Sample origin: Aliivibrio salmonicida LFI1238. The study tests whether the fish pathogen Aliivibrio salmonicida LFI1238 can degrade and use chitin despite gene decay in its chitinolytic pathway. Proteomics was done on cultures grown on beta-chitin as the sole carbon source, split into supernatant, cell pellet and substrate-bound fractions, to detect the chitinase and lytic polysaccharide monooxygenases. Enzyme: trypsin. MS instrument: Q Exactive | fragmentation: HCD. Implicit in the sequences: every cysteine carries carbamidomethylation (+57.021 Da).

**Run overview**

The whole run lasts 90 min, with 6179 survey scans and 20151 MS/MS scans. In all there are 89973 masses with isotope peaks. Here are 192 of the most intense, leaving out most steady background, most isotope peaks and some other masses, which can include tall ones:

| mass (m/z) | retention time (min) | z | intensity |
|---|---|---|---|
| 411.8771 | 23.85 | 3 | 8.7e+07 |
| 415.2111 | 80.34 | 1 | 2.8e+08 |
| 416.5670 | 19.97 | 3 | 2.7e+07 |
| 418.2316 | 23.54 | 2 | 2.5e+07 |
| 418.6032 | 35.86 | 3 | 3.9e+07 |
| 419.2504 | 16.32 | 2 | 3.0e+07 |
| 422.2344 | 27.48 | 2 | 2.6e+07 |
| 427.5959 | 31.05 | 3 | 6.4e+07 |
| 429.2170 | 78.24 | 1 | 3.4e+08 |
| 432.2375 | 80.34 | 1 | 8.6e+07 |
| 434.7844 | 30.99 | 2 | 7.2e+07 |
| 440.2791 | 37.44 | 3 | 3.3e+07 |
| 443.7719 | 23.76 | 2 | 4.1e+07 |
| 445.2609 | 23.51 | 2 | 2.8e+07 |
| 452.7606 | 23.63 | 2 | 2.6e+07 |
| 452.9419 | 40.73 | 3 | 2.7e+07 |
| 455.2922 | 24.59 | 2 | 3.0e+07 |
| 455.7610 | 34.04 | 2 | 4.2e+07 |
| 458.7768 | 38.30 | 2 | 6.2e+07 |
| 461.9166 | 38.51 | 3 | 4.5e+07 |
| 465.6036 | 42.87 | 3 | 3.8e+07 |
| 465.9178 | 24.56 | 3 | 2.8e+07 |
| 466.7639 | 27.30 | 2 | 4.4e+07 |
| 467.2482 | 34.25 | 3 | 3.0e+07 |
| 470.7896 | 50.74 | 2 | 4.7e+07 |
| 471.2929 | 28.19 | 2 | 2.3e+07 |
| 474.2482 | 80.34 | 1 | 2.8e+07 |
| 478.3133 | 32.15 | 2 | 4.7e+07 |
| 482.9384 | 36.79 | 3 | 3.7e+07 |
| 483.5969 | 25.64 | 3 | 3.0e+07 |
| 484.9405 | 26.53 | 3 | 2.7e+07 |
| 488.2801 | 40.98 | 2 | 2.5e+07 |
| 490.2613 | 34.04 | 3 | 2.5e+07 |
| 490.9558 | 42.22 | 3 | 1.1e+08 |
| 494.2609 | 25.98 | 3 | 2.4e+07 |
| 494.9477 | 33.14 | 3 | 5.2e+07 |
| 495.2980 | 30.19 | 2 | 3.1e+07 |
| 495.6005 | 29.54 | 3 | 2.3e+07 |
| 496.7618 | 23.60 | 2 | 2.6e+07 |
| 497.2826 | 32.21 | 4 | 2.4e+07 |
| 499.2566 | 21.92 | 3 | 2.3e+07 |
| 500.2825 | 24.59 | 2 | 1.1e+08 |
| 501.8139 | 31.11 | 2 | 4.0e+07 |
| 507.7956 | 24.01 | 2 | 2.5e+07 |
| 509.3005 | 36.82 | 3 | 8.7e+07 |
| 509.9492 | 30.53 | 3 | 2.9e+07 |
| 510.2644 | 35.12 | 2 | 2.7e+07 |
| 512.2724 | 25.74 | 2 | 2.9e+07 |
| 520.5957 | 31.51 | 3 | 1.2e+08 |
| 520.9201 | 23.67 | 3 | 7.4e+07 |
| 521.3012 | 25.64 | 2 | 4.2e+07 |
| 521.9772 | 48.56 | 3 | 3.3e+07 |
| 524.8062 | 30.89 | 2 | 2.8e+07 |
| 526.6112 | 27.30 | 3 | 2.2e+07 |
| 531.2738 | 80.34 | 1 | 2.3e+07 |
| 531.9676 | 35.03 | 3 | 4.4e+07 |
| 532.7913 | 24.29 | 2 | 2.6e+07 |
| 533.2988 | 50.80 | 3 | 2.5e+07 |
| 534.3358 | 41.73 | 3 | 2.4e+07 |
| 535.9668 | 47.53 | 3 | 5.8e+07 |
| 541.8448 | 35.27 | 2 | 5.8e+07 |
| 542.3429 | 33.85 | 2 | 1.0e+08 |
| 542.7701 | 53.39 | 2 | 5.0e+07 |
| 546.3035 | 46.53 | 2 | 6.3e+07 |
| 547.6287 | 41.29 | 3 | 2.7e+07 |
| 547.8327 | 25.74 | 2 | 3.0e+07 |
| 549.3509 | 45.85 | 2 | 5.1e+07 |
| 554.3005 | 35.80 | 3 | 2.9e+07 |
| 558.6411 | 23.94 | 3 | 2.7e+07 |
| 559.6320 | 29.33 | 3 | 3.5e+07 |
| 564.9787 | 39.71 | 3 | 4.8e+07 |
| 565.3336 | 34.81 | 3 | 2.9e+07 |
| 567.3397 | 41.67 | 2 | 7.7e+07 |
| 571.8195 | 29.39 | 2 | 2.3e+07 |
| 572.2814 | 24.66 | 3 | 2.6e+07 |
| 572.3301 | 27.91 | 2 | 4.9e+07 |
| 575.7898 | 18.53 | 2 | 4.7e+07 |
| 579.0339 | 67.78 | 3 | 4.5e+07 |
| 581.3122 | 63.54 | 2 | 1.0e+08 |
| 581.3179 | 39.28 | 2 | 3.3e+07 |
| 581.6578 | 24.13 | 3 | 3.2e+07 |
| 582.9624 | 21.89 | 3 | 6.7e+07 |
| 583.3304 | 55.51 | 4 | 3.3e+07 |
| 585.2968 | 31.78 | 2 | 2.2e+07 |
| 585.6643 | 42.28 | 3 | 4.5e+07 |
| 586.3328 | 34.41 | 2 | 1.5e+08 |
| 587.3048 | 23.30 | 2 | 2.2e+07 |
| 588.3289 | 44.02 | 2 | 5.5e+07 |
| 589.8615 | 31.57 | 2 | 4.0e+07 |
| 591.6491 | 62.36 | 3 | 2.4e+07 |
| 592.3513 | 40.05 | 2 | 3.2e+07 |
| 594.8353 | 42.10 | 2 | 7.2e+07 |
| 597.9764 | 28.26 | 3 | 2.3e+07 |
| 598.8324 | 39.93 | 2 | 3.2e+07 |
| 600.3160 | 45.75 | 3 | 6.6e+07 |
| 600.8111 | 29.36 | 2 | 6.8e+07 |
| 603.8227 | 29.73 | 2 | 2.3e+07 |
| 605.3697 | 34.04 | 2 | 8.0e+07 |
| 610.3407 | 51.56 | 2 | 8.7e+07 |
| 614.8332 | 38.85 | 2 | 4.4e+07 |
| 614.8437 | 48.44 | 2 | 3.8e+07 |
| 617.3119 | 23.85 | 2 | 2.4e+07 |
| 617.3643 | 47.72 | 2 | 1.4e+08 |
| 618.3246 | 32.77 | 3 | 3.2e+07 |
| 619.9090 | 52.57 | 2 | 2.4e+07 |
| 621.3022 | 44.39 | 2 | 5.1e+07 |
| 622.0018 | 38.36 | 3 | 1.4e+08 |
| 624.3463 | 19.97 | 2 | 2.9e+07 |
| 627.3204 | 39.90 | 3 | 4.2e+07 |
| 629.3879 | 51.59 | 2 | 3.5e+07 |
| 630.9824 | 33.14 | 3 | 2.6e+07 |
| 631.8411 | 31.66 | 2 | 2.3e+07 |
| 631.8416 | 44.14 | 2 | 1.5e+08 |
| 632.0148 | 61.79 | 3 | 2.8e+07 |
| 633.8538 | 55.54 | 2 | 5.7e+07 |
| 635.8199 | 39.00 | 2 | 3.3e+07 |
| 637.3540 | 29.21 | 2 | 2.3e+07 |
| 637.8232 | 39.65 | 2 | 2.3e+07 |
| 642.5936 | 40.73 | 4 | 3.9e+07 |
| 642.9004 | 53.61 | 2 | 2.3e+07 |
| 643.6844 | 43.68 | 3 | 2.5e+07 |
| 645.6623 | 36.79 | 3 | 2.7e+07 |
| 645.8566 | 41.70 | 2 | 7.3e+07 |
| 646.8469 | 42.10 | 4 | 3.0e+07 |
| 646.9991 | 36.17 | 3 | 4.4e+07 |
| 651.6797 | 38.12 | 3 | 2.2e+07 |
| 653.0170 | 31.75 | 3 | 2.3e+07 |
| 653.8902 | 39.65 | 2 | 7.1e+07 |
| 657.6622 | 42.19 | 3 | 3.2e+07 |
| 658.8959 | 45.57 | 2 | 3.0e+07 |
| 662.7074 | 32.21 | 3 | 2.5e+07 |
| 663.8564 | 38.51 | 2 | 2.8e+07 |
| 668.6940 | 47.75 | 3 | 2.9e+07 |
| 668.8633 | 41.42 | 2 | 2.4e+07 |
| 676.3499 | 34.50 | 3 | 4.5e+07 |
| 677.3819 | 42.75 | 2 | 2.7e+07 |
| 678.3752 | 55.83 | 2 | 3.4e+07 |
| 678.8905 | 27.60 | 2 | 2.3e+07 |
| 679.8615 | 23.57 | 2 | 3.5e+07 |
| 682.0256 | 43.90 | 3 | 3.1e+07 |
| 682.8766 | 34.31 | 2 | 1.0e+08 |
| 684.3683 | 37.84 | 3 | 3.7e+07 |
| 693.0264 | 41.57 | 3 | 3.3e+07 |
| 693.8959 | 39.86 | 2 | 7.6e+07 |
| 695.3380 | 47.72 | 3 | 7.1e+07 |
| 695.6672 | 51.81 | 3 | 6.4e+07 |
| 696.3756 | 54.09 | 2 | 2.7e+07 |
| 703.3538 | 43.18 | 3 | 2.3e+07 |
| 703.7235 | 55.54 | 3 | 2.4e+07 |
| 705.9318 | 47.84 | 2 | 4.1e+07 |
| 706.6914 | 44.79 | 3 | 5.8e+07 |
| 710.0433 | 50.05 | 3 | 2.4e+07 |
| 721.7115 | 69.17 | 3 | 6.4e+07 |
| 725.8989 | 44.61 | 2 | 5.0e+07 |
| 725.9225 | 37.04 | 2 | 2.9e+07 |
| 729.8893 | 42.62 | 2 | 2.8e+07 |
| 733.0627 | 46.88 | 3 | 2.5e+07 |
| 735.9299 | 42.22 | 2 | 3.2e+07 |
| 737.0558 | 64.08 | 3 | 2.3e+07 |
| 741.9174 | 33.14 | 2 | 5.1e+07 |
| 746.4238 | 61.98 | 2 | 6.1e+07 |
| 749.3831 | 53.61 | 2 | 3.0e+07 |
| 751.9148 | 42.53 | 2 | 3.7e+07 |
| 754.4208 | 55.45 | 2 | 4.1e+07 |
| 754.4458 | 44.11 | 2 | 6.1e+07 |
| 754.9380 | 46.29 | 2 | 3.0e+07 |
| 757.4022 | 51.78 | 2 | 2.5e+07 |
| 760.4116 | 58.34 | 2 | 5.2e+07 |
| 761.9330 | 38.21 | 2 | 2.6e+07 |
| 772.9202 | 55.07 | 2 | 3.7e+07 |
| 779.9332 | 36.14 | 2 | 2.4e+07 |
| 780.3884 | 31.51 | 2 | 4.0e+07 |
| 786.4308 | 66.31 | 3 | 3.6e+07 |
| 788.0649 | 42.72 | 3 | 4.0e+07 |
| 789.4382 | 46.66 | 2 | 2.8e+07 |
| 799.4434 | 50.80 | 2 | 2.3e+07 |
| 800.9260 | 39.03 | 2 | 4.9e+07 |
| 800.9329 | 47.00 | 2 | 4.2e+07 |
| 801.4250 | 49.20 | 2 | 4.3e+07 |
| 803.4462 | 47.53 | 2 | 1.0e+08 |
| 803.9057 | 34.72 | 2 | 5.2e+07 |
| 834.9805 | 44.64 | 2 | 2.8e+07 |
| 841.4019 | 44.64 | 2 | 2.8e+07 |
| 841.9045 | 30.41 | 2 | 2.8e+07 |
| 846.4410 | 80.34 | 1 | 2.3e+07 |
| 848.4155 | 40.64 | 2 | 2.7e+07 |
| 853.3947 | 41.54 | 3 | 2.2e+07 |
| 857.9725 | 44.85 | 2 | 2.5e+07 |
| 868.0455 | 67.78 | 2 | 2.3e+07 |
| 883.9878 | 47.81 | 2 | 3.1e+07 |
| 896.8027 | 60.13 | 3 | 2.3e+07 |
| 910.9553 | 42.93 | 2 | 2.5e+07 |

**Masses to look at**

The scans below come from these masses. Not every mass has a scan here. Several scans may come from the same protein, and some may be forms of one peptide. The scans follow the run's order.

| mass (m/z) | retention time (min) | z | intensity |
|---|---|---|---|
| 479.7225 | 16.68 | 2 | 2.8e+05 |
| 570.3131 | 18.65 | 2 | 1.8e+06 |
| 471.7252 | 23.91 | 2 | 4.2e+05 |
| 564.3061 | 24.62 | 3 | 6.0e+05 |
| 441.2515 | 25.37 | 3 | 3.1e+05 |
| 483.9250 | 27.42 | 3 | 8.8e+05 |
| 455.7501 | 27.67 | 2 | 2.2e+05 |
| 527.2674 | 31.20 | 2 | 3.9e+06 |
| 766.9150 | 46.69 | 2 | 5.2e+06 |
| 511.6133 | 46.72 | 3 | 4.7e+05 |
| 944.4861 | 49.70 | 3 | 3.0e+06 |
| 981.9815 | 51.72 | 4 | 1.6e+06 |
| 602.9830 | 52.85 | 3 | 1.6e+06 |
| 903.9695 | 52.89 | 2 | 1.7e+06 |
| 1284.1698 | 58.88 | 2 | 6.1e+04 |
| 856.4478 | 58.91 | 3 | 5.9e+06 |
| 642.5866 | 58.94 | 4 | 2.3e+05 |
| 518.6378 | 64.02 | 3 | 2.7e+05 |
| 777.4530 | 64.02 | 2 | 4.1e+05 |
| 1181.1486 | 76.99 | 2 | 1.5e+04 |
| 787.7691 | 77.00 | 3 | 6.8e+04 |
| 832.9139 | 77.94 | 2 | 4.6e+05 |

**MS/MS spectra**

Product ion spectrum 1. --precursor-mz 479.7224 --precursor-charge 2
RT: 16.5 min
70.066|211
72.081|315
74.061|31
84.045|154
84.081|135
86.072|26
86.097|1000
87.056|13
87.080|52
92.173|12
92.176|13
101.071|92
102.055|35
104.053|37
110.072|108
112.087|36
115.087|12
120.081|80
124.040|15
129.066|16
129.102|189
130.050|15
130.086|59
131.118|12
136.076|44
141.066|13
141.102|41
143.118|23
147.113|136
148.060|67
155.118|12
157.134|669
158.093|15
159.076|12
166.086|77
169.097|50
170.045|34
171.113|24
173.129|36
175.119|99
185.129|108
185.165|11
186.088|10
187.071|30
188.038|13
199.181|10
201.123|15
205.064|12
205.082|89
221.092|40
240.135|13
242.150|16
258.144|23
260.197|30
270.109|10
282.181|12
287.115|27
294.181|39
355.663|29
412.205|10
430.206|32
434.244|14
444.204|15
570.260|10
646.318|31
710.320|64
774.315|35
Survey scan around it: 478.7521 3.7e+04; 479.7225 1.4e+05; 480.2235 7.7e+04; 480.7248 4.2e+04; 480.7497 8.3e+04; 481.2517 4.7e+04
Leading candidate: ALGM[+15.9949]EM[+15.9949]FK, 99%
From: inorganic diphosphatase (ppaC, B6ES08)
Fragment ions:
- 84.045: immonium E-H2O
- 84.081: immonium K-NH3
- 86.097: immonium L/I
- 102.055: immonium E
- 104.053: immonium M
- 120.081: immonium F
- 129.102: y1-H2O+
- 130.086: y1-NH3+
- 143.118: LG-CO internal
- 147.113: y1+
- 157.134: a2+
- 171.113: LG internal
- 185.129: b2+
- 205.064: GM[+15.9949] internal
- 242.150: b3+
- 294.181: y2+
- 412.205: y7-CH4SO++
- 444.204: y7++
- 570.260: y4+
- 710.320: y6-CH4SO+
- 774.315: y6+

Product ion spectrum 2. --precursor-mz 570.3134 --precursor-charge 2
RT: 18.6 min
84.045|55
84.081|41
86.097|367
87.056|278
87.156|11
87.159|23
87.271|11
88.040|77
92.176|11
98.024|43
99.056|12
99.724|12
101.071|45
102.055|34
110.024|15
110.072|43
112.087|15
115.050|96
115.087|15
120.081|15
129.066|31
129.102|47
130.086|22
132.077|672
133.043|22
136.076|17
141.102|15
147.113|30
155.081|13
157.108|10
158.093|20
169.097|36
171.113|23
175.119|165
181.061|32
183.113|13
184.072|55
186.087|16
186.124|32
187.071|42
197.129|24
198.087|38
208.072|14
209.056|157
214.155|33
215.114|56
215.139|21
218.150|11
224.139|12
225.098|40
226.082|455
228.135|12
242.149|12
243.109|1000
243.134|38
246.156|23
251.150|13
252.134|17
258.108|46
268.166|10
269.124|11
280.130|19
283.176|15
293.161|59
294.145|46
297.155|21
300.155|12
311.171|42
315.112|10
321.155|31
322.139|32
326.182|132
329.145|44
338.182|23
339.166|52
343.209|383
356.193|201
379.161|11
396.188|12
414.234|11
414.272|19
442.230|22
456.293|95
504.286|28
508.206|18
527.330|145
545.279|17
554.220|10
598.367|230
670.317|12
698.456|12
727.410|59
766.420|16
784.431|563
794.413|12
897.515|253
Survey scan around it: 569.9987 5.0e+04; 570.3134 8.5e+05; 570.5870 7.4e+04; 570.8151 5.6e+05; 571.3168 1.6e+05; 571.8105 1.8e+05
Leading candidate: NQIGEAAIPAR, 99%
From: inorganic diphosphatase (ppaC, B6ES08)
Fragment ions:
- 84.045: immonium E-H2O
- 86.097: immonium L/I
- 87.056: a1+
- 101.071: immonium Q
- 102.055: immonium E
- 112.087: immonium R-NH3
- 141.102: PA-CO internal
- 157.108: y1-H2O+
- 158.093: y1-NH3+
- 169.097: PA internal
- 171.113: IG internal
- 175.119: y1+
- 187.071: GE internal
- 214.155: QI-CO internal
- 215.114: a2+
- 225.098: b2-H2O+
- 226.082: b2-NH3+
- 242.149: QI internal
- 243.109: b2+
- 246.156: y2+
- 258.108: GEA internal
- 300.155: IGE internal
- 326.182: y3-NH3+
- 329.145: GEAA internal
- 338.182: b3-H2O+
- 339.166: b3-NH3+
- 343.209: y3+
- 356.193: b3+
- 396.188: b4-NH3+
- 456.293: y4+
- 504.286: y10-H2O++
- 527.330: y5+
- 598.367: y6+
- 727.410: y7+
- 766.420: y8-H2O+
- 784.431: y8+
- 897.515: y9+

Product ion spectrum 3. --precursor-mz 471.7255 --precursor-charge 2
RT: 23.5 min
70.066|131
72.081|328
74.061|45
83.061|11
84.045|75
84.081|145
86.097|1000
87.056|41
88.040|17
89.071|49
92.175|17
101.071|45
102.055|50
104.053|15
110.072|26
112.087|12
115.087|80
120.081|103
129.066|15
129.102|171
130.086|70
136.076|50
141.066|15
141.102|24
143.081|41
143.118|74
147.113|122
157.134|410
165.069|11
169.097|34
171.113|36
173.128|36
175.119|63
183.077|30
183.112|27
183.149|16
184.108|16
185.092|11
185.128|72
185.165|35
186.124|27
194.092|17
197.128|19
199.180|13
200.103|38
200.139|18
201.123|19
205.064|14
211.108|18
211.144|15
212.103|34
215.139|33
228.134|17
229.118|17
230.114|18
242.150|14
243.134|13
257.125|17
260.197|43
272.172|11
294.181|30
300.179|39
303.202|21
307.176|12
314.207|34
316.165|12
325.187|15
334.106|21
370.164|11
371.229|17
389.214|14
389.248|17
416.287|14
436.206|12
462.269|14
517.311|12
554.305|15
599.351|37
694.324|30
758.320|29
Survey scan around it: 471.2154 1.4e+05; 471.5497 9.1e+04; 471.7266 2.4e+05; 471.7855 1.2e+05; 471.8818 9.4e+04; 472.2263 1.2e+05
Against scan 1, the neutral mass is about 15.99 Da lighter. The peaks in common include that scan's b2+, b3+, y1+ and y2+. Shifted by that mass, divided by the ion's charge: that scan's y6+ to 758.320, y7++ to 436.206.
Leading candidate: ALGM[+15.9949]EMFK, 60% / ALGMEM[+15.9949]FK, 35%
From: inorganic diphosphatase (ppaC, B6ES08)
Fragment ions (best match):
- 84.045: immonium E-H2O
- 84.081: immonium K-NH3
- 86.097: immonium L/I
- 102.055: immonium E
- 104.053: immonium M
- 120.081: immonium F
- 129.102: y1-H2O+
- 130.086: y1-NH3+
- 143.118: LG-CO internal
- 147.113: y1+
- 157.134: a2+
- 171.113: LG internal
- 185.128: b2+
- 205.064: GM[+15.9949] internal
- 242.150: b3+
- 294.181: y2+
- 325.187: b4-CH4SO+
- 334.106: GM[+15.9949]E internal
- 436.206: y7++
- 694.324: y6-CH4SO+
- 758.320: y6+

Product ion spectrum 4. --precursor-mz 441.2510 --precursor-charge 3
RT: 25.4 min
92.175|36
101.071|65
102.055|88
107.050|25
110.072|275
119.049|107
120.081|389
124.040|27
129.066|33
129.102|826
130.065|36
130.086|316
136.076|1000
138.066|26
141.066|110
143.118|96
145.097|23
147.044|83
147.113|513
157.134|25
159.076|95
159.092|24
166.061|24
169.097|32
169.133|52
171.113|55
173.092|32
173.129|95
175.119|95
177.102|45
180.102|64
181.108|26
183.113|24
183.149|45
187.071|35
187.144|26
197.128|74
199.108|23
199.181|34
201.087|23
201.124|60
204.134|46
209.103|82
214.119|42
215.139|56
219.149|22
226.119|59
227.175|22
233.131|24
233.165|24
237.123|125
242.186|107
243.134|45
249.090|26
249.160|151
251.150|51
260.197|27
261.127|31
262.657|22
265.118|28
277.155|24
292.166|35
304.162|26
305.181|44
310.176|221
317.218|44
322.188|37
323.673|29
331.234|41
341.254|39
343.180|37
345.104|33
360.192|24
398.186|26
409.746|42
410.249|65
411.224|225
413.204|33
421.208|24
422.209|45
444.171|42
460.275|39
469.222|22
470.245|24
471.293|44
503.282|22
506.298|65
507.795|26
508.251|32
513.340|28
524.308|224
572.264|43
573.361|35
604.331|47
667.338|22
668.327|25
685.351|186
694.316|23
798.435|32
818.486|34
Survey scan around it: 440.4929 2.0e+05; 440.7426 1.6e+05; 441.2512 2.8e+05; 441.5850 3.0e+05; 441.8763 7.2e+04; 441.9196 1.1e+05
Leading candidate: LKVNDDILTYK, 99%
From: tRNA/tmRNA (uracil-C(5))-methyltransferase (trmA, B6ENT4)
Fragment ions:
- 129.102: y1-H2O+
- 130.086: y1-NH3+
- 136.076: immonium Y
- 147.113: y1+
- 219.149: b4-H2O++
- 242.186: b2+
- 262.657: y4++
- 277.155: b5-NH3++
- 292.166: y2-H2O+
- 310.176: y2+
- 341.254: b3+
- 343.180: b6++
- 345.104: NDD internal
- 411.224: y3+
- 444.171: VNDD internal
- 506.298: y4-H2O+
- 524.308: y4+
- 667.338: b6-H2O+
- 668.327: b6-NH3+
- 685.351: b6+
- 798.435: b7+

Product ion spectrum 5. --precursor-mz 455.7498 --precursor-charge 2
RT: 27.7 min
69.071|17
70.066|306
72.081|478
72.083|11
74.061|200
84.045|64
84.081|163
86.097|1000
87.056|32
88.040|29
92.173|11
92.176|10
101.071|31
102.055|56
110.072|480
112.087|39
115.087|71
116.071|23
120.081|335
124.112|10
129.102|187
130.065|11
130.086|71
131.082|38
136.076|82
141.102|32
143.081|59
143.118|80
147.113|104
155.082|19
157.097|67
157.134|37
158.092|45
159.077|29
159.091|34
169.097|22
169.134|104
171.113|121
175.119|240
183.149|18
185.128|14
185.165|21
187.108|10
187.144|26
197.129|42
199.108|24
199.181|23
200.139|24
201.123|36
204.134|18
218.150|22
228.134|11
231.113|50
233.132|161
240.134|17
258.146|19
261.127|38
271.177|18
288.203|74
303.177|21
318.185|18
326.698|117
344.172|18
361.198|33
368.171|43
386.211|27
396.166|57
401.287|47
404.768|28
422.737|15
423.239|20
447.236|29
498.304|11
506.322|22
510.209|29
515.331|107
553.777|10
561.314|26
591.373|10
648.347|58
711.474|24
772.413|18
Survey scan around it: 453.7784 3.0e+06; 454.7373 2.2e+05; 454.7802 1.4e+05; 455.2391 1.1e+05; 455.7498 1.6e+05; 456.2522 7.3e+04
Leading candidate: [-17.0265]-QFHNILR, 99%
From: NYN domain-containing protein (VSAL_I1288, B6EK23)
Fragment ions:
- 84.045: a1+
- 86.097: immonium L/I
- 87.056: immonium N
- 101.071: immonium Q
- 110.072: immonium H
- 112.087: immonium R-NH3
- 120.081: immonium F
- 158.092: y1-NH3+
- 175.119: y1+
- 200.139: NI-CO internal
- 228.134: NI internal
- 231.113: a2+
- 271.177: y2-NH3+
- 288.203: y2+
- 318.185: y5-NH3++
- 326.698: y5++
- 368.171: a3+
- 396.166: b3+
- 401.287: y3+
- 447.236: precursor-NH3++
- 498.304: y4-NH3+
- 510.209: b4+
- 515.331: y4+

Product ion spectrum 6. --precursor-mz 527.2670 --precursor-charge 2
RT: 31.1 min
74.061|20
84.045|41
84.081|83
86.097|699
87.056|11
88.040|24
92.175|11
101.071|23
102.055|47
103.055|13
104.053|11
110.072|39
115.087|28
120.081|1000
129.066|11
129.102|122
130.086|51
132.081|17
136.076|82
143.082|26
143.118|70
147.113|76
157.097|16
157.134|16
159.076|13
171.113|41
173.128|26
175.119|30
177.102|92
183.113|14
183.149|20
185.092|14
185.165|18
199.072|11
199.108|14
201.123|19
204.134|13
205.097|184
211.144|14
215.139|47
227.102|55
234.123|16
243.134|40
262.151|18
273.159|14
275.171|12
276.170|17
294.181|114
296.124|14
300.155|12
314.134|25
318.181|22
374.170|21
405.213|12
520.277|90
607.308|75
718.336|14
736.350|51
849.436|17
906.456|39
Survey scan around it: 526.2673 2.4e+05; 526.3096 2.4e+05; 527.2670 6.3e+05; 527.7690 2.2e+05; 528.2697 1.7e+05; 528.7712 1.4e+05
Leading candidate: FGLESPEFK, 99%
From: inorganic diphosphatase (ppaC, B6ES08)
Fragment ions:
- 84.045: immonium E-H2O
- 84.081: immonium K-NH3
- 86.097: immonium L/I
- 102.055: immonium E
- 120.081: immonium F
- 129.102: y1-H2O+
- 130.086: y1-NH3+
- 143.118: GL-CO internal
- 147.113: y1+
- 157.097: SP-CO internal
- 171.113: GL internal
- 177.102: a2+
- 185.092: SP internal
- 199.108: PE-CO internal
- 205.097: b2+
- 215.139: LE-CO internal
- 227.102: PE internal
- 243.134: LE internal
- 276.170: y2-H2O+
- 294.181: y2+
- 296.124: ESP-H2O internal
- 300.155: GLE internal
- 314.134: ESP internal
- 318.181: b3+
- 374.170: PEF internal
- 405.213: y3-H2O+
- 520.277: y4+
- 607.308: y5+
- 718.336: y6-H2O+
- 736.350: y6+
- 849.436: y7+
- 906.456: y8+

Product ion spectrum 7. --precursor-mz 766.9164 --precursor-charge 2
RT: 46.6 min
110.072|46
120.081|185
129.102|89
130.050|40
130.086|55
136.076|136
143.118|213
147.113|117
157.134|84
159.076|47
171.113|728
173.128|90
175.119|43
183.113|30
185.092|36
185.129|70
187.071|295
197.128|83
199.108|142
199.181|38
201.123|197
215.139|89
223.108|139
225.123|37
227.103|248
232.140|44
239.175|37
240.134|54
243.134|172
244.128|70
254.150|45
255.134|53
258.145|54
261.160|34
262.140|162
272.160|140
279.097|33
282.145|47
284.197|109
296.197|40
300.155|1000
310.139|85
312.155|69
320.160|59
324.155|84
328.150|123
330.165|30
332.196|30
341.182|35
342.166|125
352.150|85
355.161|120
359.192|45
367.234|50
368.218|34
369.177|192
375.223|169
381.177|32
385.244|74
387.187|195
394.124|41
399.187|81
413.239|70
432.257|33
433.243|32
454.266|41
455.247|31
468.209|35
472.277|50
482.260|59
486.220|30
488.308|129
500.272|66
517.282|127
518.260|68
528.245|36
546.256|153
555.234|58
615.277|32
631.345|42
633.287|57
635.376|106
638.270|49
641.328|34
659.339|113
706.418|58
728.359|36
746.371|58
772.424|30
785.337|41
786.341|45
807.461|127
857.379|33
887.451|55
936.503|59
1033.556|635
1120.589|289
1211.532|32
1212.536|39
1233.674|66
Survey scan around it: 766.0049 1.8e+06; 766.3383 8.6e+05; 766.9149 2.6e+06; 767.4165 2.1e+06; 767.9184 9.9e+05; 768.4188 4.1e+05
Leading candidate: LGELSPETAFILDK, 99%
From: inorganic diphosphatase (ppaC, B6ES08)
Fragment ions:
- 120.081: immonium F
- 129.102: y1-H2O+
- 130.086: y1-NH3+
- 143.118: a2+
- 147.113: y1+
- 159.076: GE-CO internal
- 171.113: b2+
- 173.128: LS-CO internal
- 183.113: LS-H2O internal
- 185.092: SP internal
- 187.071: GE internal
- 199.108: PE-CO internal
- 201.123: LS internal
- 215.139: EL-CO internal
- 225.123: EL-H2O internal
- 227.103: PE internal
- 243.134: EL internal
- 244.128: y2-H2O+
- 261.160: FI internal
- 262.140: y2+
- 272.160: a3+
- 282.145: b3-H2O+
- 300.155: b3+
- 310.139: PET-H2O internal
- 312.155: ELS-H2O internal
- 320.160: TAF internal
- 328.150: PET internal
- 330.165: ELS internal
- 332.196: AFI internal
- 375.223: y3+
- 385.244: a4+
- 387.187: GELS internal
- 399.187: PETA internal
- 413.239: b4+
- 433.243: TAFI internal
- 472.277: a5+
- 482.260: b5-H2O+
- 488.308: y4+
- 500.272: b5+
- 517.282: y9++
- 546.256: PETAF internal
- 635.376: y5+
- 659.339: PETAFI internal
- 706.418: y6+
- 807.461: y7+
- 936.503: y8+
- 1033.556: y9+
- 1120.589: y10+
- 1233.674: y11+

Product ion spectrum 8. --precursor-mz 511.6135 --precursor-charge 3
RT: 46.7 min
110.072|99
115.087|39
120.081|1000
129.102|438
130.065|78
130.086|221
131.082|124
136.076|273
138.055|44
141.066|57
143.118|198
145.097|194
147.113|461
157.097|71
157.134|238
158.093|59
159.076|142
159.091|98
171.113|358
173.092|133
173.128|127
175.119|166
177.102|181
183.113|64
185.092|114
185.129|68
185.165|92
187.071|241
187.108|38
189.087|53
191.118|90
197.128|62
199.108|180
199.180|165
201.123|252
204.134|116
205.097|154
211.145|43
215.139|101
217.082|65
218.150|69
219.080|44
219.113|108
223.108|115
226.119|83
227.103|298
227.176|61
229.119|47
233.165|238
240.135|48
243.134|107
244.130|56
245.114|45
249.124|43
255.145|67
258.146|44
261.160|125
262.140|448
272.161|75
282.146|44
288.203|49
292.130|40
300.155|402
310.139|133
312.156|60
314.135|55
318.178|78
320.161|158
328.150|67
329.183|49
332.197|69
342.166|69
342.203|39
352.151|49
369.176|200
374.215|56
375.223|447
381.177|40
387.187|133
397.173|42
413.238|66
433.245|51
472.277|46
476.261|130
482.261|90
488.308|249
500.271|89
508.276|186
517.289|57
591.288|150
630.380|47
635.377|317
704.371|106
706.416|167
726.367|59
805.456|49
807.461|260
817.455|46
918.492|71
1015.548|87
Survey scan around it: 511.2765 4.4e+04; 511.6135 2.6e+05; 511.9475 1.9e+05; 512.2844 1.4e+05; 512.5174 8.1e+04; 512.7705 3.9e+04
The same neutral mass as scan 7, in a different charge state and at about the same time. Recurring here: scan 7's b5+, y1+, y2+, y3+, y4+, y5+, y6+ and y7+.
Leading candidate: LGELSPETAFILDK, 99%
From: inorganic diphosphatase (ppaC, B6ES08)
Fragment ions:
- 120.081: immonium F
- 129.102: y1-H2O+
- 130.086: y1-NH3+
- 143.118: a2+
- 145.097: TA-CO internal
- 147.113: y1+
- 157.097: SP-CO internal
- 159.076: GE-CO internal
- 171.113: b2+
- 173.092: TA internal
- 173.128: LS-CO internal
- 183.113: LS-H2O internal
- 185.092: SP internal
- 187.071: GE internal
- 191.118: AF-CO internal
- 199.108: PE-CO internal
- 199.180: IL-CO internal
- 201.123: LS internal
- 215.139: EL-CO internal
- 219.113: AF internal
- 227.103: PE internal
- 227.176: IL internal
- 229.119: LD internal
- 233.165: FI-CO internal
- 243.134: EL internal
- 244.130: y2-H2O+
- 245.114: y2-NH3+
- 261.160: FI internal
- 262.140: y2+
- 272.161: a3+
- 282.146: b3-H2O+
- 300.155: b3+
- 310.139: PET-H2O internal
- 314.135: SPE internal
- 320.161: TAF internal
- 328.150: PET internal
- 332.197: AFI internal
- 342.203: ILD internal
- 375.223: y3+
- 387.187: GELS internal
- 413.238: b4+
- 433.245: TAFI internal
- 472.277: a5+
- 482.261: b5-H2O+
- 488.308: y4+
- 500.271: b5+
- 508.276: y9-H2O++
- 635.377: y5+
- 706.416: y6+
- 726.367: b7+
- 807.461: y7+
- 918.492: y8-H2O+
- 1015.548: y9-H2O+

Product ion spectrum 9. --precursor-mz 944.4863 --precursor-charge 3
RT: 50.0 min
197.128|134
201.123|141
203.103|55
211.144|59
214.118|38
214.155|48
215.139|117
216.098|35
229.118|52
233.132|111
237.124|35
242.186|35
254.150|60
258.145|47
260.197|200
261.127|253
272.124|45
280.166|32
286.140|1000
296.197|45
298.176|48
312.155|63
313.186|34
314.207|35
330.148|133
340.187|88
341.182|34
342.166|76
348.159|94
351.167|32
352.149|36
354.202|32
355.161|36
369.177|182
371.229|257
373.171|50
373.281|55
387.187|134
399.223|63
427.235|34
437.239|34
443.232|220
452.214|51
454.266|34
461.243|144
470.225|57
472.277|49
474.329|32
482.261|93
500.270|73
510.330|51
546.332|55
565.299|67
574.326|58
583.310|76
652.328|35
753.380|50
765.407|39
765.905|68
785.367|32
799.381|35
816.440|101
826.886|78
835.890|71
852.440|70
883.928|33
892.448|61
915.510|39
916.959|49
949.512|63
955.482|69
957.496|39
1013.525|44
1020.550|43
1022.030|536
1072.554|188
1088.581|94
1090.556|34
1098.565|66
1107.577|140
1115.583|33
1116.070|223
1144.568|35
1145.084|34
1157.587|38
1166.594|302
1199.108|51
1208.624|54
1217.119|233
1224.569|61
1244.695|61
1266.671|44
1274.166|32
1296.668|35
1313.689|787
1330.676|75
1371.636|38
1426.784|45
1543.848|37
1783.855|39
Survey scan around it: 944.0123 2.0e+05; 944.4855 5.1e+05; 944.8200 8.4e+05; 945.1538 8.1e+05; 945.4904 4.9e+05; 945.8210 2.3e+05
Leading candidate: LGDLTTSTPLECWIRPVGCSNTIIK, 99%
From: inorganic diphosphatase (ppaC, B6ES08)
Fragment ions:
- 242.186: y2-H2O+
- 254.150: PVG internal
- 258.145: a3+
- 260.197: y2+
- 286.140: b3+
- 340.187: PLE internal
- 371.229: a4+
- 373.281: y3+
- 387.187: GDLT internal
- 399.223: b4+
- 472.277: a5+
- 474.329: y4+
- 482.261: b5-H2O+
- 500.270: b5+
- 583.310: b6-H2O+
- 799.381: PLECWI internal
- 852.440: y14++
- 892.448: y8+
- 916.959: y15++
- 1013.525: y17-NH3++
- 1022.030: y17++
- 1072.554: y18++
- 1088.581: y10+
- 1116.070: y19++
- 1157.587: y20-H2O++
- 1166.594: y20++
- 1217.119: y21++
- 1543.848: y13+
Another precursor seems to contribute: M[+15.9949]LSLIPTAEVPVTNMVR [z=2] - b2+ 261.127, b3+ 348.159, b4+ 461.243, b5+ 574.326, y7+ 816.440, y8+ 915.510, y10+ 1115.583, y12+ 1313.689

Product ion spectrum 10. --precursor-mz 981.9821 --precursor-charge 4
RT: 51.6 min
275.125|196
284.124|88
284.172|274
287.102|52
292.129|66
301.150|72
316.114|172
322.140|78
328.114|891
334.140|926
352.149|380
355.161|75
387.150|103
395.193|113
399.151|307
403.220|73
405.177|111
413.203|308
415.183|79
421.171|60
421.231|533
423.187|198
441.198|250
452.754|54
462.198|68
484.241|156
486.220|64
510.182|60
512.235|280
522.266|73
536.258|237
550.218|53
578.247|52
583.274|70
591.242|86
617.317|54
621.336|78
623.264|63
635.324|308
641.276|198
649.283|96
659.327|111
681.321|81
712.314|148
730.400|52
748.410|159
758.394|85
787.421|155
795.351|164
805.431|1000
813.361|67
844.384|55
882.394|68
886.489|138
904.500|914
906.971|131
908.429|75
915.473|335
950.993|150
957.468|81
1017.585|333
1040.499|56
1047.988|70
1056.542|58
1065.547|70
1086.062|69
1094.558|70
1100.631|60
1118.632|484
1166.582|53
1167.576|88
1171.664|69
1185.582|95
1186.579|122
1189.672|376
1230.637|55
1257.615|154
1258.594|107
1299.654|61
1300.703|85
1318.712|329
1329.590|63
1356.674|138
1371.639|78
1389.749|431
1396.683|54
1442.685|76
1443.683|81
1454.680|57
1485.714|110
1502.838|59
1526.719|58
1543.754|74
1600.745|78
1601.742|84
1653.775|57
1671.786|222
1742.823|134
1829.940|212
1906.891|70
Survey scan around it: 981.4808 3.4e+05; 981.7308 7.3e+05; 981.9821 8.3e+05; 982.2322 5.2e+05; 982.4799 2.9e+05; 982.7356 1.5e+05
Leading candidate: TSYAGEEVYIVDHSELTQAPDDIAEATIVGIVDHHK isolated at M+2, 98%
From: inorganic diphosphatase (ppaC, B6ES08)
Fragment ions:
- 275.125: HH internal
- 284.124: APD internal
- 284.172: y2+
- 292.129: YAG internal
- 301.150: TQA internal
- 316.114: GEE internal
- 322.140: SYA internal
- 328.114: PDD internal
- 334.140: b3-H2O+
- 352.149: b3+
- 387.150: AGEE internal
- 395.193: a4+
- 399.151: APDD internal
- 403.220: y7++
- 405.177: b4-H2O+
- 415.183: GEEV internal
- 421.171: YAGE internal
- 421.231: y3+
- 423.187: b4+
- 441.198: PDDI internal
- 452.754: y8++
- 462.198: b5-H2O+
- 512.235: PDDIA internal
- 536.258: y4+
- 591.242: b6-H2O+
- 617.317: y5-H2O+
- 635.324: y5+
- 641.276: PDDIAE internal
- 730.400: y6-H2O+
- 748.410: y6+
- 787.421: y7-H2O+
- 805.431: y7+
- 886.489: y8-H2O+
- 904.500: y8+
- 915.473: y17++
- 950.993: y18++
- 1017.585: y9+
- 1056.542: y20-H2O++
- 1065.547: y20++
- 1100.631: y10-H2O+
- 1118.632: y10+
- 1167.576: y32+++
- 1171.664: y11-H2O+
- 1189.672: y11+
- 1300.703: y12-H2O+
- 1318.712: y12+
- 1389.749: y13+
- 1502.838: y14+
- 1742.823: b33-H2O++
- 1829.940: y17+

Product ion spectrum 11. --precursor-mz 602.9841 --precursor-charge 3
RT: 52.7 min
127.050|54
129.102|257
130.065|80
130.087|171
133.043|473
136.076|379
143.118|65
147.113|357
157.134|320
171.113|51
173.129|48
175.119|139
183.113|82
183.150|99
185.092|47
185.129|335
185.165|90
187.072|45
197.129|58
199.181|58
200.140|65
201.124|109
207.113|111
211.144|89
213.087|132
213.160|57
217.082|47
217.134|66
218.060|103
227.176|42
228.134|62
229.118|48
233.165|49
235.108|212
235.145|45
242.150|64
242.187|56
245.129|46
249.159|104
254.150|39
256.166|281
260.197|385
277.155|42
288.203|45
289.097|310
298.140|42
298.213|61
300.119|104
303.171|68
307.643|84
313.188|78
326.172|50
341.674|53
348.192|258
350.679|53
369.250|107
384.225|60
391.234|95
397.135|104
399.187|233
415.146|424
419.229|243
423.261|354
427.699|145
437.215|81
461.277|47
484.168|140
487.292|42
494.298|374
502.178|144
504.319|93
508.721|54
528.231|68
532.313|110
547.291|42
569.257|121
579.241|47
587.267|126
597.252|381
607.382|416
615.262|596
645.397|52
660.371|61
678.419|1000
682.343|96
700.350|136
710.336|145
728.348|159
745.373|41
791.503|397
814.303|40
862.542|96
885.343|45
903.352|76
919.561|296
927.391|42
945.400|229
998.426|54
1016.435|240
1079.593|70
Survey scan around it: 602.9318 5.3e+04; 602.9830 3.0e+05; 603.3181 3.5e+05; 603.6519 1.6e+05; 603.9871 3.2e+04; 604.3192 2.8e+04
Leading candidate: IPDSDSICGAIALAYLK, 98%
From: inorganic diphosphatase (ppaC, B6ES08)
Fragment ions:
- 129.102: y1-H2O+
- 130.087: y1-NH3+
- 133.043: immonium C(cam)
- 136.076: immonium Y
- 147.113: y1+
- 157.134: AI-CO internal
- 173.129: SI-CO internal
- 183.113: SI-H2O internal
- 183.150: a2+
- 185.092: PD-CO internal
- 185.129: AI internal
- 201.124: SI internal
- 207.113: AY-CO internal
- 211.144: b2+
- 213.087: PD internal
- 218.060: CG internal
- 235.108: AY internal
- 242.150: GAI internal
- 242.187: y2-H2O+
- 249.159: YL-CO internal
- 256.166: AIA internal
- 260.197: y2+
- 277.155: YL internal
- 289.097: CGA internal
- 298.213: IAL internal
- 300.119: PDS internal
- 313.188: GAIA internal
- 326.172: b3+
- 348.192: LAY internal
- 369.250: AIAL internal
- 415.146: PDSD internal
- 419.229: ALAY internal
- 423.261: y3+
- 461.277: LAYL internal
- 494.298: y4+
- 502.178: PDSDS internal
- 528.231: b5+
- 587.267: a6+
- 597.252: b6-H2O+
- 607.382: y5+
- 615.262: b6+
- 678.419: y6+
- 700.350: a7+
- 710.336: b7-H2O+
- 728.348: b7+
- 791.503: y7+
- 862.542: y8+
- 919.561: y9+
- 927.391: b9-H2O+
- 945.400: b9+
- 998.426: b10-H2O+
- 1016.435: b10+
- 1079.593: y10+

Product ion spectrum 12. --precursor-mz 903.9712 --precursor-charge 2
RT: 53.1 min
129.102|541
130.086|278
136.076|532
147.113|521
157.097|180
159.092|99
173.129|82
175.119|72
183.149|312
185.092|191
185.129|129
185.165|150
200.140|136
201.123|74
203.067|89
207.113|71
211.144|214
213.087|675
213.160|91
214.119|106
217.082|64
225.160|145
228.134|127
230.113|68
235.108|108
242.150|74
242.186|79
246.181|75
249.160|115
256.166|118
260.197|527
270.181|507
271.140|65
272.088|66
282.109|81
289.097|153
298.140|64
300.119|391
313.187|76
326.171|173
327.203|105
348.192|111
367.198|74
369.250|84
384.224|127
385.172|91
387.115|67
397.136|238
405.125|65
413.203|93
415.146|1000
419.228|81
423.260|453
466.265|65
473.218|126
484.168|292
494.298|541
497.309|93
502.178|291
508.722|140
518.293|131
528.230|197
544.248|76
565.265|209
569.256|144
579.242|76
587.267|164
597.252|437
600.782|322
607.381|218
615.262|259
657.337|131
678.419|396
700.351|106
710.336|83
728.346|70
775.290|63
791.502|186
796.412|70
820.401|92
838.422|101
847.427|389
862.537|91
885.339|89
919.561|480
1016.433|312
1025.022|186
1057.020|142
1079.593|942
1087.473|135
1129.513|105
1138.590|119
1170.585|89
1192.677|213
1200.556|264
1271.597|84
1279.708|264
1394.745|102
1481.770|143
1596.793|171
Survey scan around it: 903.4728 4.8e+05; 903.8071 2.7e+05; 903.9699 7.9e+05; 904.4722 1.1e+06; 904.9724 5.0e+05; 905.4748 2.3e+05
The same neutral mass as scan 11, at another charge and at about the same time. Shared peaks include scan 11's y3+, y4+, y5+, y6+, y7+, y8+, y9+ and y10+.
Leading candidate: IPDSDSICGAIALAYLK, 99%
From: inorganic diphosphatase (ppaC, B6ES08)
Fragment ions:
- 129.102: y1-H2O+
- 130.086: y1-NH3+
- 136.076: immonium Y
- 147.113: y1+
- 173.129: SI-CO internal
- 183.149: a2+
- 185.092: PD-CO internal
- 185.129: AI internal
- 201.123: SI internal
- 203.067: DS internal
- 207.113: AY-CO internal
- 211.144: b2+
- 213.087: PD internal
- 235.108: AY internal
- 242.150: GAI internal
- 242.186: y2-H2O+
- 256.166: AIA internal
- 260.197: y2+
- 282.109: PDS-H2O internal
- 289.097: CGA internal
- 300.119: PDS internal
- 313.187: GAIA internal
- 326.171: b3+
- 348.192: LAY internal
- 369.250: AIAL internal
- 405.125: DSDS internal
- 413.203: b4+
- 415.146: PDSD internal
- 419.228: ALAY internal
- 423.260: y3+
- 494.298: y4+
- 502.178: PDSDS internal
- 528.230: b5+
- 587.267: a6+
- 597.252: b6-H2O+
- 607.381: y5+
- 615.262: b6+
- 678.419: y6+
- 700.351: a7+
- 710.336: b7-H2O+
- 728.346: b7+
- 791.502: y7+
- 838.422: y16-H2O++
- 847.427: y16++
- 862.537: y8+
- 919.561: y9+
- 1016.433: b10+
- 1079.593: y10+
- 1129.513: b11+
- 1192.677: y11+
- 1200.556: b12+
- 1279.708: y12+
- 1394.745: y13+
- 1481.770: y14+
- 1596.793: y15+

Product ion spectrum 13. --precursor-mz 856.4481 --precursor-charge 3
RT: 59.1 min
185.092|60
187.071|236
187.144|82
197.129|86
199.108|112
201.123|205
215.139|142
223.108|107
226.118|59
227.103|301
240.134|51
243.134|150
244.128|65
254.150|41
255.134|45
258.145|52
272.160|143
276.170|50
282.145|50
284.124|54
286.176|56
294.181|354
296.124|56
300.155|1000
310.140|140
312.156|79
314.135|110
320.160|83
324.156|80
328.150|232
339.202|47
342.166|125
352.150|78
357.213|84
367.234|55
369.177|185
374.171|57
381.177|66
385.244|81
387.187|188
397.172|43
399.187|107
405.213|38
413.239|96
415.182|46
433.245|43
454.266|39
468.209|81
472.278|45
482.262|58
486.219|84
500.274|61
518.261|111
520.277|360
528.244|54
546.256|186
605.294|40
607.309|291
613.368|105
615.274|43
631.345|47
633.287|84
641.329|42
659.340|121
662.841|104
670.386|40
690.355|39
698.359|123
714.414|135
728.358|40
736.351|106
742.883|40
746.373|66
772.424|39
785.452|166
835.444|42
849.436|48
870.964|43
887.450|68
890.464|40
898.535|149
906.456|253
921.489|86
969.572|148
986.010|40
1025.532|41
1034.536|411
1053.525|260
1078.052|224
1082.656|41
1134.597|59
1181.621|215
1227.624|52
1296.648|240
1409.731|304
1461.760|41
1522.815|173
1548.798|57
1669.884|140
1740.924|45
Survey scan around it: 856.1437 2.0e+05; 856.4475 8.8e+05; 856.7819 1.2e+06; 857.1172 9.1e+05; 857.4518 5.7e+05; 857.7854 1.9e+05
Compared with scan 8, the neutral mass is about 1034.50 Da heavier. Shared peaks include that scan's b3+, b4+ and b5+. Shifted by that mass: scan 8's y1+ to 1181.621 (y10+ here), y2+ to 1296.648 (y11+ here), y3+ to 1409.731 (y12+ here), y4+ to 1522.815 (y13+ here), y5+ to 1669.884 (y14+ here).
Leading candidate: LGELSPETAFILDKFGLESPEFK, 99%
From: inorganic diphosphatase (ppaC, B6ES08)
Fragment ions:
- 185.092: SP internal
- 187.071: GE internal
- 199.108: PE-CO internal
- 201.123: LS internal
- 227.103: PE internal
- 243.134: EL internal
- 244.128: DK internal
- 272.160: a3+
- 276.170: y2-H2O+
- 282.145: b3-H2O+
- 294.181: y2+
- 296.124: SPE-H2O internal
- 300.155: b3+
- 310.140: PET-H2O internal
- 314.135: SPE internal
- 320.160: TAF internal
- 328.150: PET internal
- 374.171: PEF internal
- 385.244: a4+
- 387.187: GELS internal
- 399.187: PETA internal
- 405.213: y3-H2O+
- 413.239: b4+
- 415.182: SPET internal
- 433.245: TAFI internal
- 472.278: a5+
- 482.262: b5-H2O+
- 500.274: b5+
- 518.261: y9-H2O++
- 520.277: y4+
- 546.256: PETAF internal
- 607.309: y5+
- 659.340: PETAFI internal
- 736.351: y6+
- 835.444: y14++
- 849.436: y7+
- 870.964: y15++
- 906.456: y8+
- 921.489: y16++
- 986.010: y17++
- 1025.532: y18-H2O++
- 1034.536: y18++
- 1053.525: y9+
- 1078.052: y19++
- 1134.597: y20++
- 1181.621: y10+
- 1227.624: y22++
- 1296.648: y11+
- 1409.731: y12+
- 1522.815: y13+
- 1669.884: y14+
- 1740.924: y15+
Another precursor seems to contribute: TIAAIEAGDKEAATAALAIATPLLDR [z=3] - b2+ 215.139, b3+ 286.176, b4+ 357.213, y5+ 613.368, y6+ 714.414, y7+ 785.452, y8+ 898.535, y9+ 969.572, y10+ 1082.656

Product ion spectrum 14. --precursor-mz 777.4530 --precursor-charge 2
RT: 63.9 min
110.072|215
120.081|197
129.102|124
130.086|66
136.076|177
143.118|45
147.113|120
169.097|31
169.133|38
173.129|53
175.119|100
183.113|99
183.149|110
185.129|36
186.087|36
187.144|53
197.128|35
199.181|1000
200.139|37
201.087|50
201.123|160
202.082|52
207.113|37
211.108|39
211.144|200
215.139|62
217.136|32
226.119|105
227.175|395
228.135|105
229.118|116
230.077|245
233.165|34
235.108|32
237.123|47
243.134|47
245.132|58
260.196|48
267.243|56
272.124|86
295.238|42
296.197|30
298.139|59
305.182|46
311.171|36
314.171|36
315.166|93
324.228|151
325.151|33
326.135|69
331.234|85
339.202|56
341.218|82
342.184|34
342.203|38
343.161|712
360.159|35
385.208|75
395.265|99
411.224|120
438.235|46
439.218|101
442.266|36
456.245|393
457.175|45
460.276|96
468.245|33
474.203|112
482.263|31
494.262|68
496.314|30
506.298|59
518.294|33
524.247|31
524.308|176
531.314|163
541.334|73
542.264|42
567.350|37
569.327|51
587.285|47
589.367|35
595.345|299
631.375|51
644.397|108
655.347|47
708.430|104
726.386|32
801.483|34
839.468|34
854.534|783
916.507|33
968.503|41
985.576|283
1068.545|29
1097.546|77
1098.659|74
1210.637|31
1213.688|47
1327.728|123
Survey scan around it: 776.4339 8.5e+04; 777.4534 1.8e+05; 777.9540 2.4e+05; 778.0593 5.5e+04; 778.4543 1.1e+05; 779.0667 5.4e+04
Leading candidate: LINDLMPLLAEAIK, 99%
From: tRNA/tmRNA (uracil-C(5))-methyltransferase (trmA, B6ENT4)
Fragment ions:
- 129.102: y1-H2O+
- 130.086: y1-NH3+
- 147.113: y1+
- 199.181: a2+
- 227.175: b2+
- 260.196: y2+
- 272.124: AEA internal
- 314.171: LAE internal
- 324.228: PLL internal
- 331.234: y3+
- 341.218: b3+
- 342.184: LMP internal
- 343.161: IND internal
- 360.159: DLM internal
- 385.208: LAEA internal
- 395.265: PLLA internal
- 438.235: b4-H2O+
- 439.218: b4-NH3+
- 442.266: y4-H2O+
- 456.245: b4+
- 460.276: y4+
- 474.203: NDLM internal
- 524.308: PLLAE internal
- 531.314: y5+
- 541.334: a5+
- 569.327: b5+
- 595.345: PLLAEA internal
- 644.397: y6+
- 854.534: y8+
- 985.576: y9+
- 1098.659: y10+
- 1213.688: y11+
- 1327.728: y12+

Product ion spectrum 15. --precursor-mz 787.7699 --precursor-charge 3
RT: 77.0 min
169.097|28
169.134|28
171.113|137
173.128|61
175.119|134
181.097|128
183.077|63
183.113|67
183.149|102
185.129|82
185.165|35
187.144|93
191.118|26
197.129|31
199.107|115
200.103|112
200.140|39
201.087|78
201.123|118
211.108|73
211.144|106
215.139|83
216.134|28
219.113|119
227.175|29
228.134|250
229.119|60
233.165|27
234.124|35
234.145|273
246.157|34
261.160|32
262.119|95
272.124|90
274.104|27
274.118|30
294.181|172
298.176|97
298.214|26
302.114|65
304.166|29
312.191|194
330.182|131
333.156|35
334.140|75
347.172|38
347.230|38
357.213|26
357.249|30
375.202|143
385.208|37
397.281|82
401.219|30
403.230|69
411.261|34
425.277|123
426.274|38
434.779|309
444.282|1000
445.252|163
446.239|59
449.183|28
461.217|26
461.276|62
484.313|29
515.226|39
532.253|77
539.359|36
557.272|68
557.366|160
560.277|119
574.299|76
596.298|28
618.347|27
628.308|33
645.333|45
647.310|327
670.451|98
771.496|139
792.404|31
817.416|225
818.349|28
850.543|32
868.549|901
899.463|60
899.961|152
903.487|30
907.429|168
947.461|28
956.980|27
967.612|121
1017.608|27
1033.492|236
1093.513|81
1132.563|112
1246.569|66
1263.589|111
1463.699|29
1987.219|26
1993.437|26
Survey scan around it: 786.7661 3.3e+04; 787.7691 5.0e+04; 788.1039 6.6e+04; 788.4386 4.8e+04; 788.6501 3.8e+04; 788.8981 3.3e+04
Leading candidate: INFAQAFDWSTIVPTLLPLSK, 99%
From: Extracellular protein (VSAL_II0252, B6EQM9)
Fragment ions:
- 169.134: VP-CO internal
- 171.113: PT-CO internal
- 173.128: LS-CO internal
- 181.097: PT-H2O internal
- 183.113: LS-H2O internal
- 183.149: LP-CO internal
- 187.144: TI-CO internal
- 191.118: FA-CO internal
- 197.129: VP internal
- 199.107: PT internal
- 200.103: AQ internal
- 200.140: a2+
- 201.123: LS internal
- 211.108: b2-NH3+
- 211.144: LP internal
- 215.139: TI internal
- 216.134: y2-H2O+
- 219.113: FA internal
- 227.175: LL internal
- 228.134: b2+
- 234.124: NF-CO internal
- 234.145: y2+
- 262.119: NF internal
- 274.118: WS internal
- 294.181: PTL-H2O internal
- 298.176: VPT internal
- 302.114: DW internal
- 312.191: PTL internal
- 333.156: NFA internal
- 334.140: AFD internal
- 347.172: FAQ internal
- 347.230: y3+
- 375.202: b3+
- 411.261: TIVP internal
- 425.277: PTLL internal
- 426.274: y4-H2O+
- 434.779: y8++
- 444.282: y4+
- 446.239: b4+
- 449.183: FDW internal
- 461.217: NFAQ internal
- 484.313: y9++
- 539.359: y5-H2O+
- 557.272: b5-NH3+
- 557.366: y5+
- 574.299: b5+
- 628.308: b6-NH3+
- 645.333: b6+
- 670.451: y6+
- 771.496: y7+
- 792.404: b7+
- 850.543: y8-H2O+
- 868.549: y8+
- 907.429: b8+
- 967.612: y9+
- 1093.513: b9+
- 1263.589: b11-H2O+

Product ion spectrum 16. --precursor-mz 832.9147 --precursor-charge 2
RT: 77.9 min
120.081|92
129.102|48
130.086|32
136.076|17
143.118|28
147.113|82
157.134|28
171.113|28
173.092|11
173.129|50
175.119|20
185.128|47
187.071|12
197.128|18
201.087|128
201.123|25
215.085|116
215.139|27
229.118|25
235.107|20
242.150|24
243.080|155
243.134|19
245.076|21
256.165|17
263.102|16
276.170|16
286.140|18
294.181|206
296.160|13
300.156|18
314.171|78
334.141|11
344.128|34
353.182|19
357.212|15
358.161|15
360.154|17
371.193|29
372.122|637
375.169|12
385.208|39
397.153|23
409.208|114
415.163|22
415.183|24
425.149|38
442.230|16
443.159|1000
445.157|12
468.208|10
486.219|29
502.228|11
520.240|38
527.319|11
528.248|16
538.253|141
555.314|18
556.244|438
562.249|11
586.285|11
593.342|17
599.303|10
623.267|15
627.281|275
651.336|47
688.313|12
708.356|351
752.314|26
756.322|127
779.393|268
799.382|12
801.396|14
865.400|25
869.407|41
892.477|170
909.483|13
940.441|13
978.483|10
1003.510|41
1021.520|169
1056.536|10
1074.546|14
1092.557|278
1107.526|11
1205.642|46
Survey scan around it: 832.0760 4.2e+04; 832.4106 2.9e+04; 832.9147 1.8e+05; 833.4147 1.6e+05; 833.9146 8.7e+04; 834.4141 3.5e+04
Leading candidate: CVEALAEIAGIEDFK, 99%
From: inorganic diphosphatase (ppaC, B6ES08)
Fragment ions:
- 120.081: immonium F
- 129.102: y1-H2O+
- 130.086: y1-NH3+
- 147.113: y1+
- 242.150: IAG internal
- 256.165: ALA internal
- 276.170: y2-H2O+
- 294.181: y2+
- 296.160: EAL-H2O internal
- 300.156: VEA internal
- 314.171: EAL internal
- 358.161: IED internal
- 371.193: EIAG internal
- 385.208: EALA internal
- 409.208: y3+
- 415.183: GIED internal
- 520.240: y4-H2O+
- 538.253: y4+
- 651.336: y5+
- 708.356: y6+
- 779.393: y7+
- 892.477: y8+
- 1003.510: y9-H2O+
- 1021.520: y9+
- 1074.546: y10-H2O+
- 1092.557: y10+
- 1205.642: y11+

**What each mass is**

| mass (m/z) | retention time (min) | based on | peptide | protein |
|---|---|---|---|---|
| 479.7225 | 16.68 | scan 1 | ALGM[+15.9949]EM[+15.9949]FK | ppaC |
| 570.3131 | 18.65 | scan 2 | NQIGEAAIPAR | ppaC |
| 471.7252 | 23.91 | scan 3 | ALGM[+15.9949]EMFK (site uncertain) | ppaC |
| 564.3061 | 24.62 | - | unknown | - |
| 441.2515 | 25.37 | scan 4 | LKVNDDILTYK | trmA |
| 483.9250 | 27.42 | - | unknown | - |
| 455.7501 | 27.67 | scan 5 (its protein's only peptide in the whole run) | [-17.0265]-QFHNILR | NYN domain-containing protein (B6EK23) (rests on one peptide) |
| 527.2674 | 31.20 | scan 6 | FGLESPEFK | ppaC |
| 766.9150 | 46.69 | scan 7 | LGELSPETAFILDK | ppaC |
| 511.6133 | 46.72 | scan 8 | LGELSPETAFILDK | ppaC |
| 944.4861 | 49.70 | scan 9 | LGDLTTSTPLECWIRPVGCSNTIIK | ppaC |
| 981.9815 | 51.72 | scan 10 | TSYAGEEVYIVDHSELTQAPDDIAEATIVGIVDHHK isolated at M+2 | ppaC |
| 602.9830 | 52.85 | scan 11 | IPDSDSICGAIALAYLK | ppaC |
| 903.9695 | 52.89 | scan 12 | IPDSDSICGAIALAYLK | ppaC |
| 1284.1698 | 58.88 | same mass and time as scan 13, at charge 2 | LGELSPETAFILDKFGLESPEFK | ppaC |
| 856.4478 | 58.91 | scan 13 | LGELSPETAFILDKFGLESPEFK | ppaC |
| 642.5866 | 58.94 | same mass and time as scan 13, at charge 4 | LGELSPETAFILDKFGLESPEFK | ppaC |
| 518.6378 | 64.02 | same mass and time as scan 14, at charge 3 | LINDLMPLLAEAIK | trmA |
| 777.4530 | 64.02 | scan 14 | LINDLMPLLAEAIK | trmA |
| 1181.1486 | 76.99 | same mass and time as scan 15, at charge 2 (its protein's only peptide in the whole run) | INFAQAFDWSTIVPTLLPLSK | Extracellular protein (B6EQM9) (rests on one peptide) |
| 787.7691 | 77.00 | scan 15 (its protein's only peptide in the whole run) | INFAQAFDWSTIVPTLLPLSK | Extracellular protein (B6EQM9) (rests on one peptide) |
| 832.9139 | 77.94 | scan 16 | CVEALAEIAGIEDFK | ppaC |

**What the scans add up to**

- Scans 1, 2, 3, 6, 7, 8, 9, 10, 11, 12, 13 and 16: 9 peptides of inorganic diphosphatase (ppaC, B6ES08). These scans cover residues 10-121 and 162-184 of its 306 residues.
- Scans 4 and 14: 2 peptides of tRNA/tmRNA (uracil-C(5))-methyltransferase (trmA, B6ENT4). These scans cover residues 83-96 and 172-182 of its 368 residues.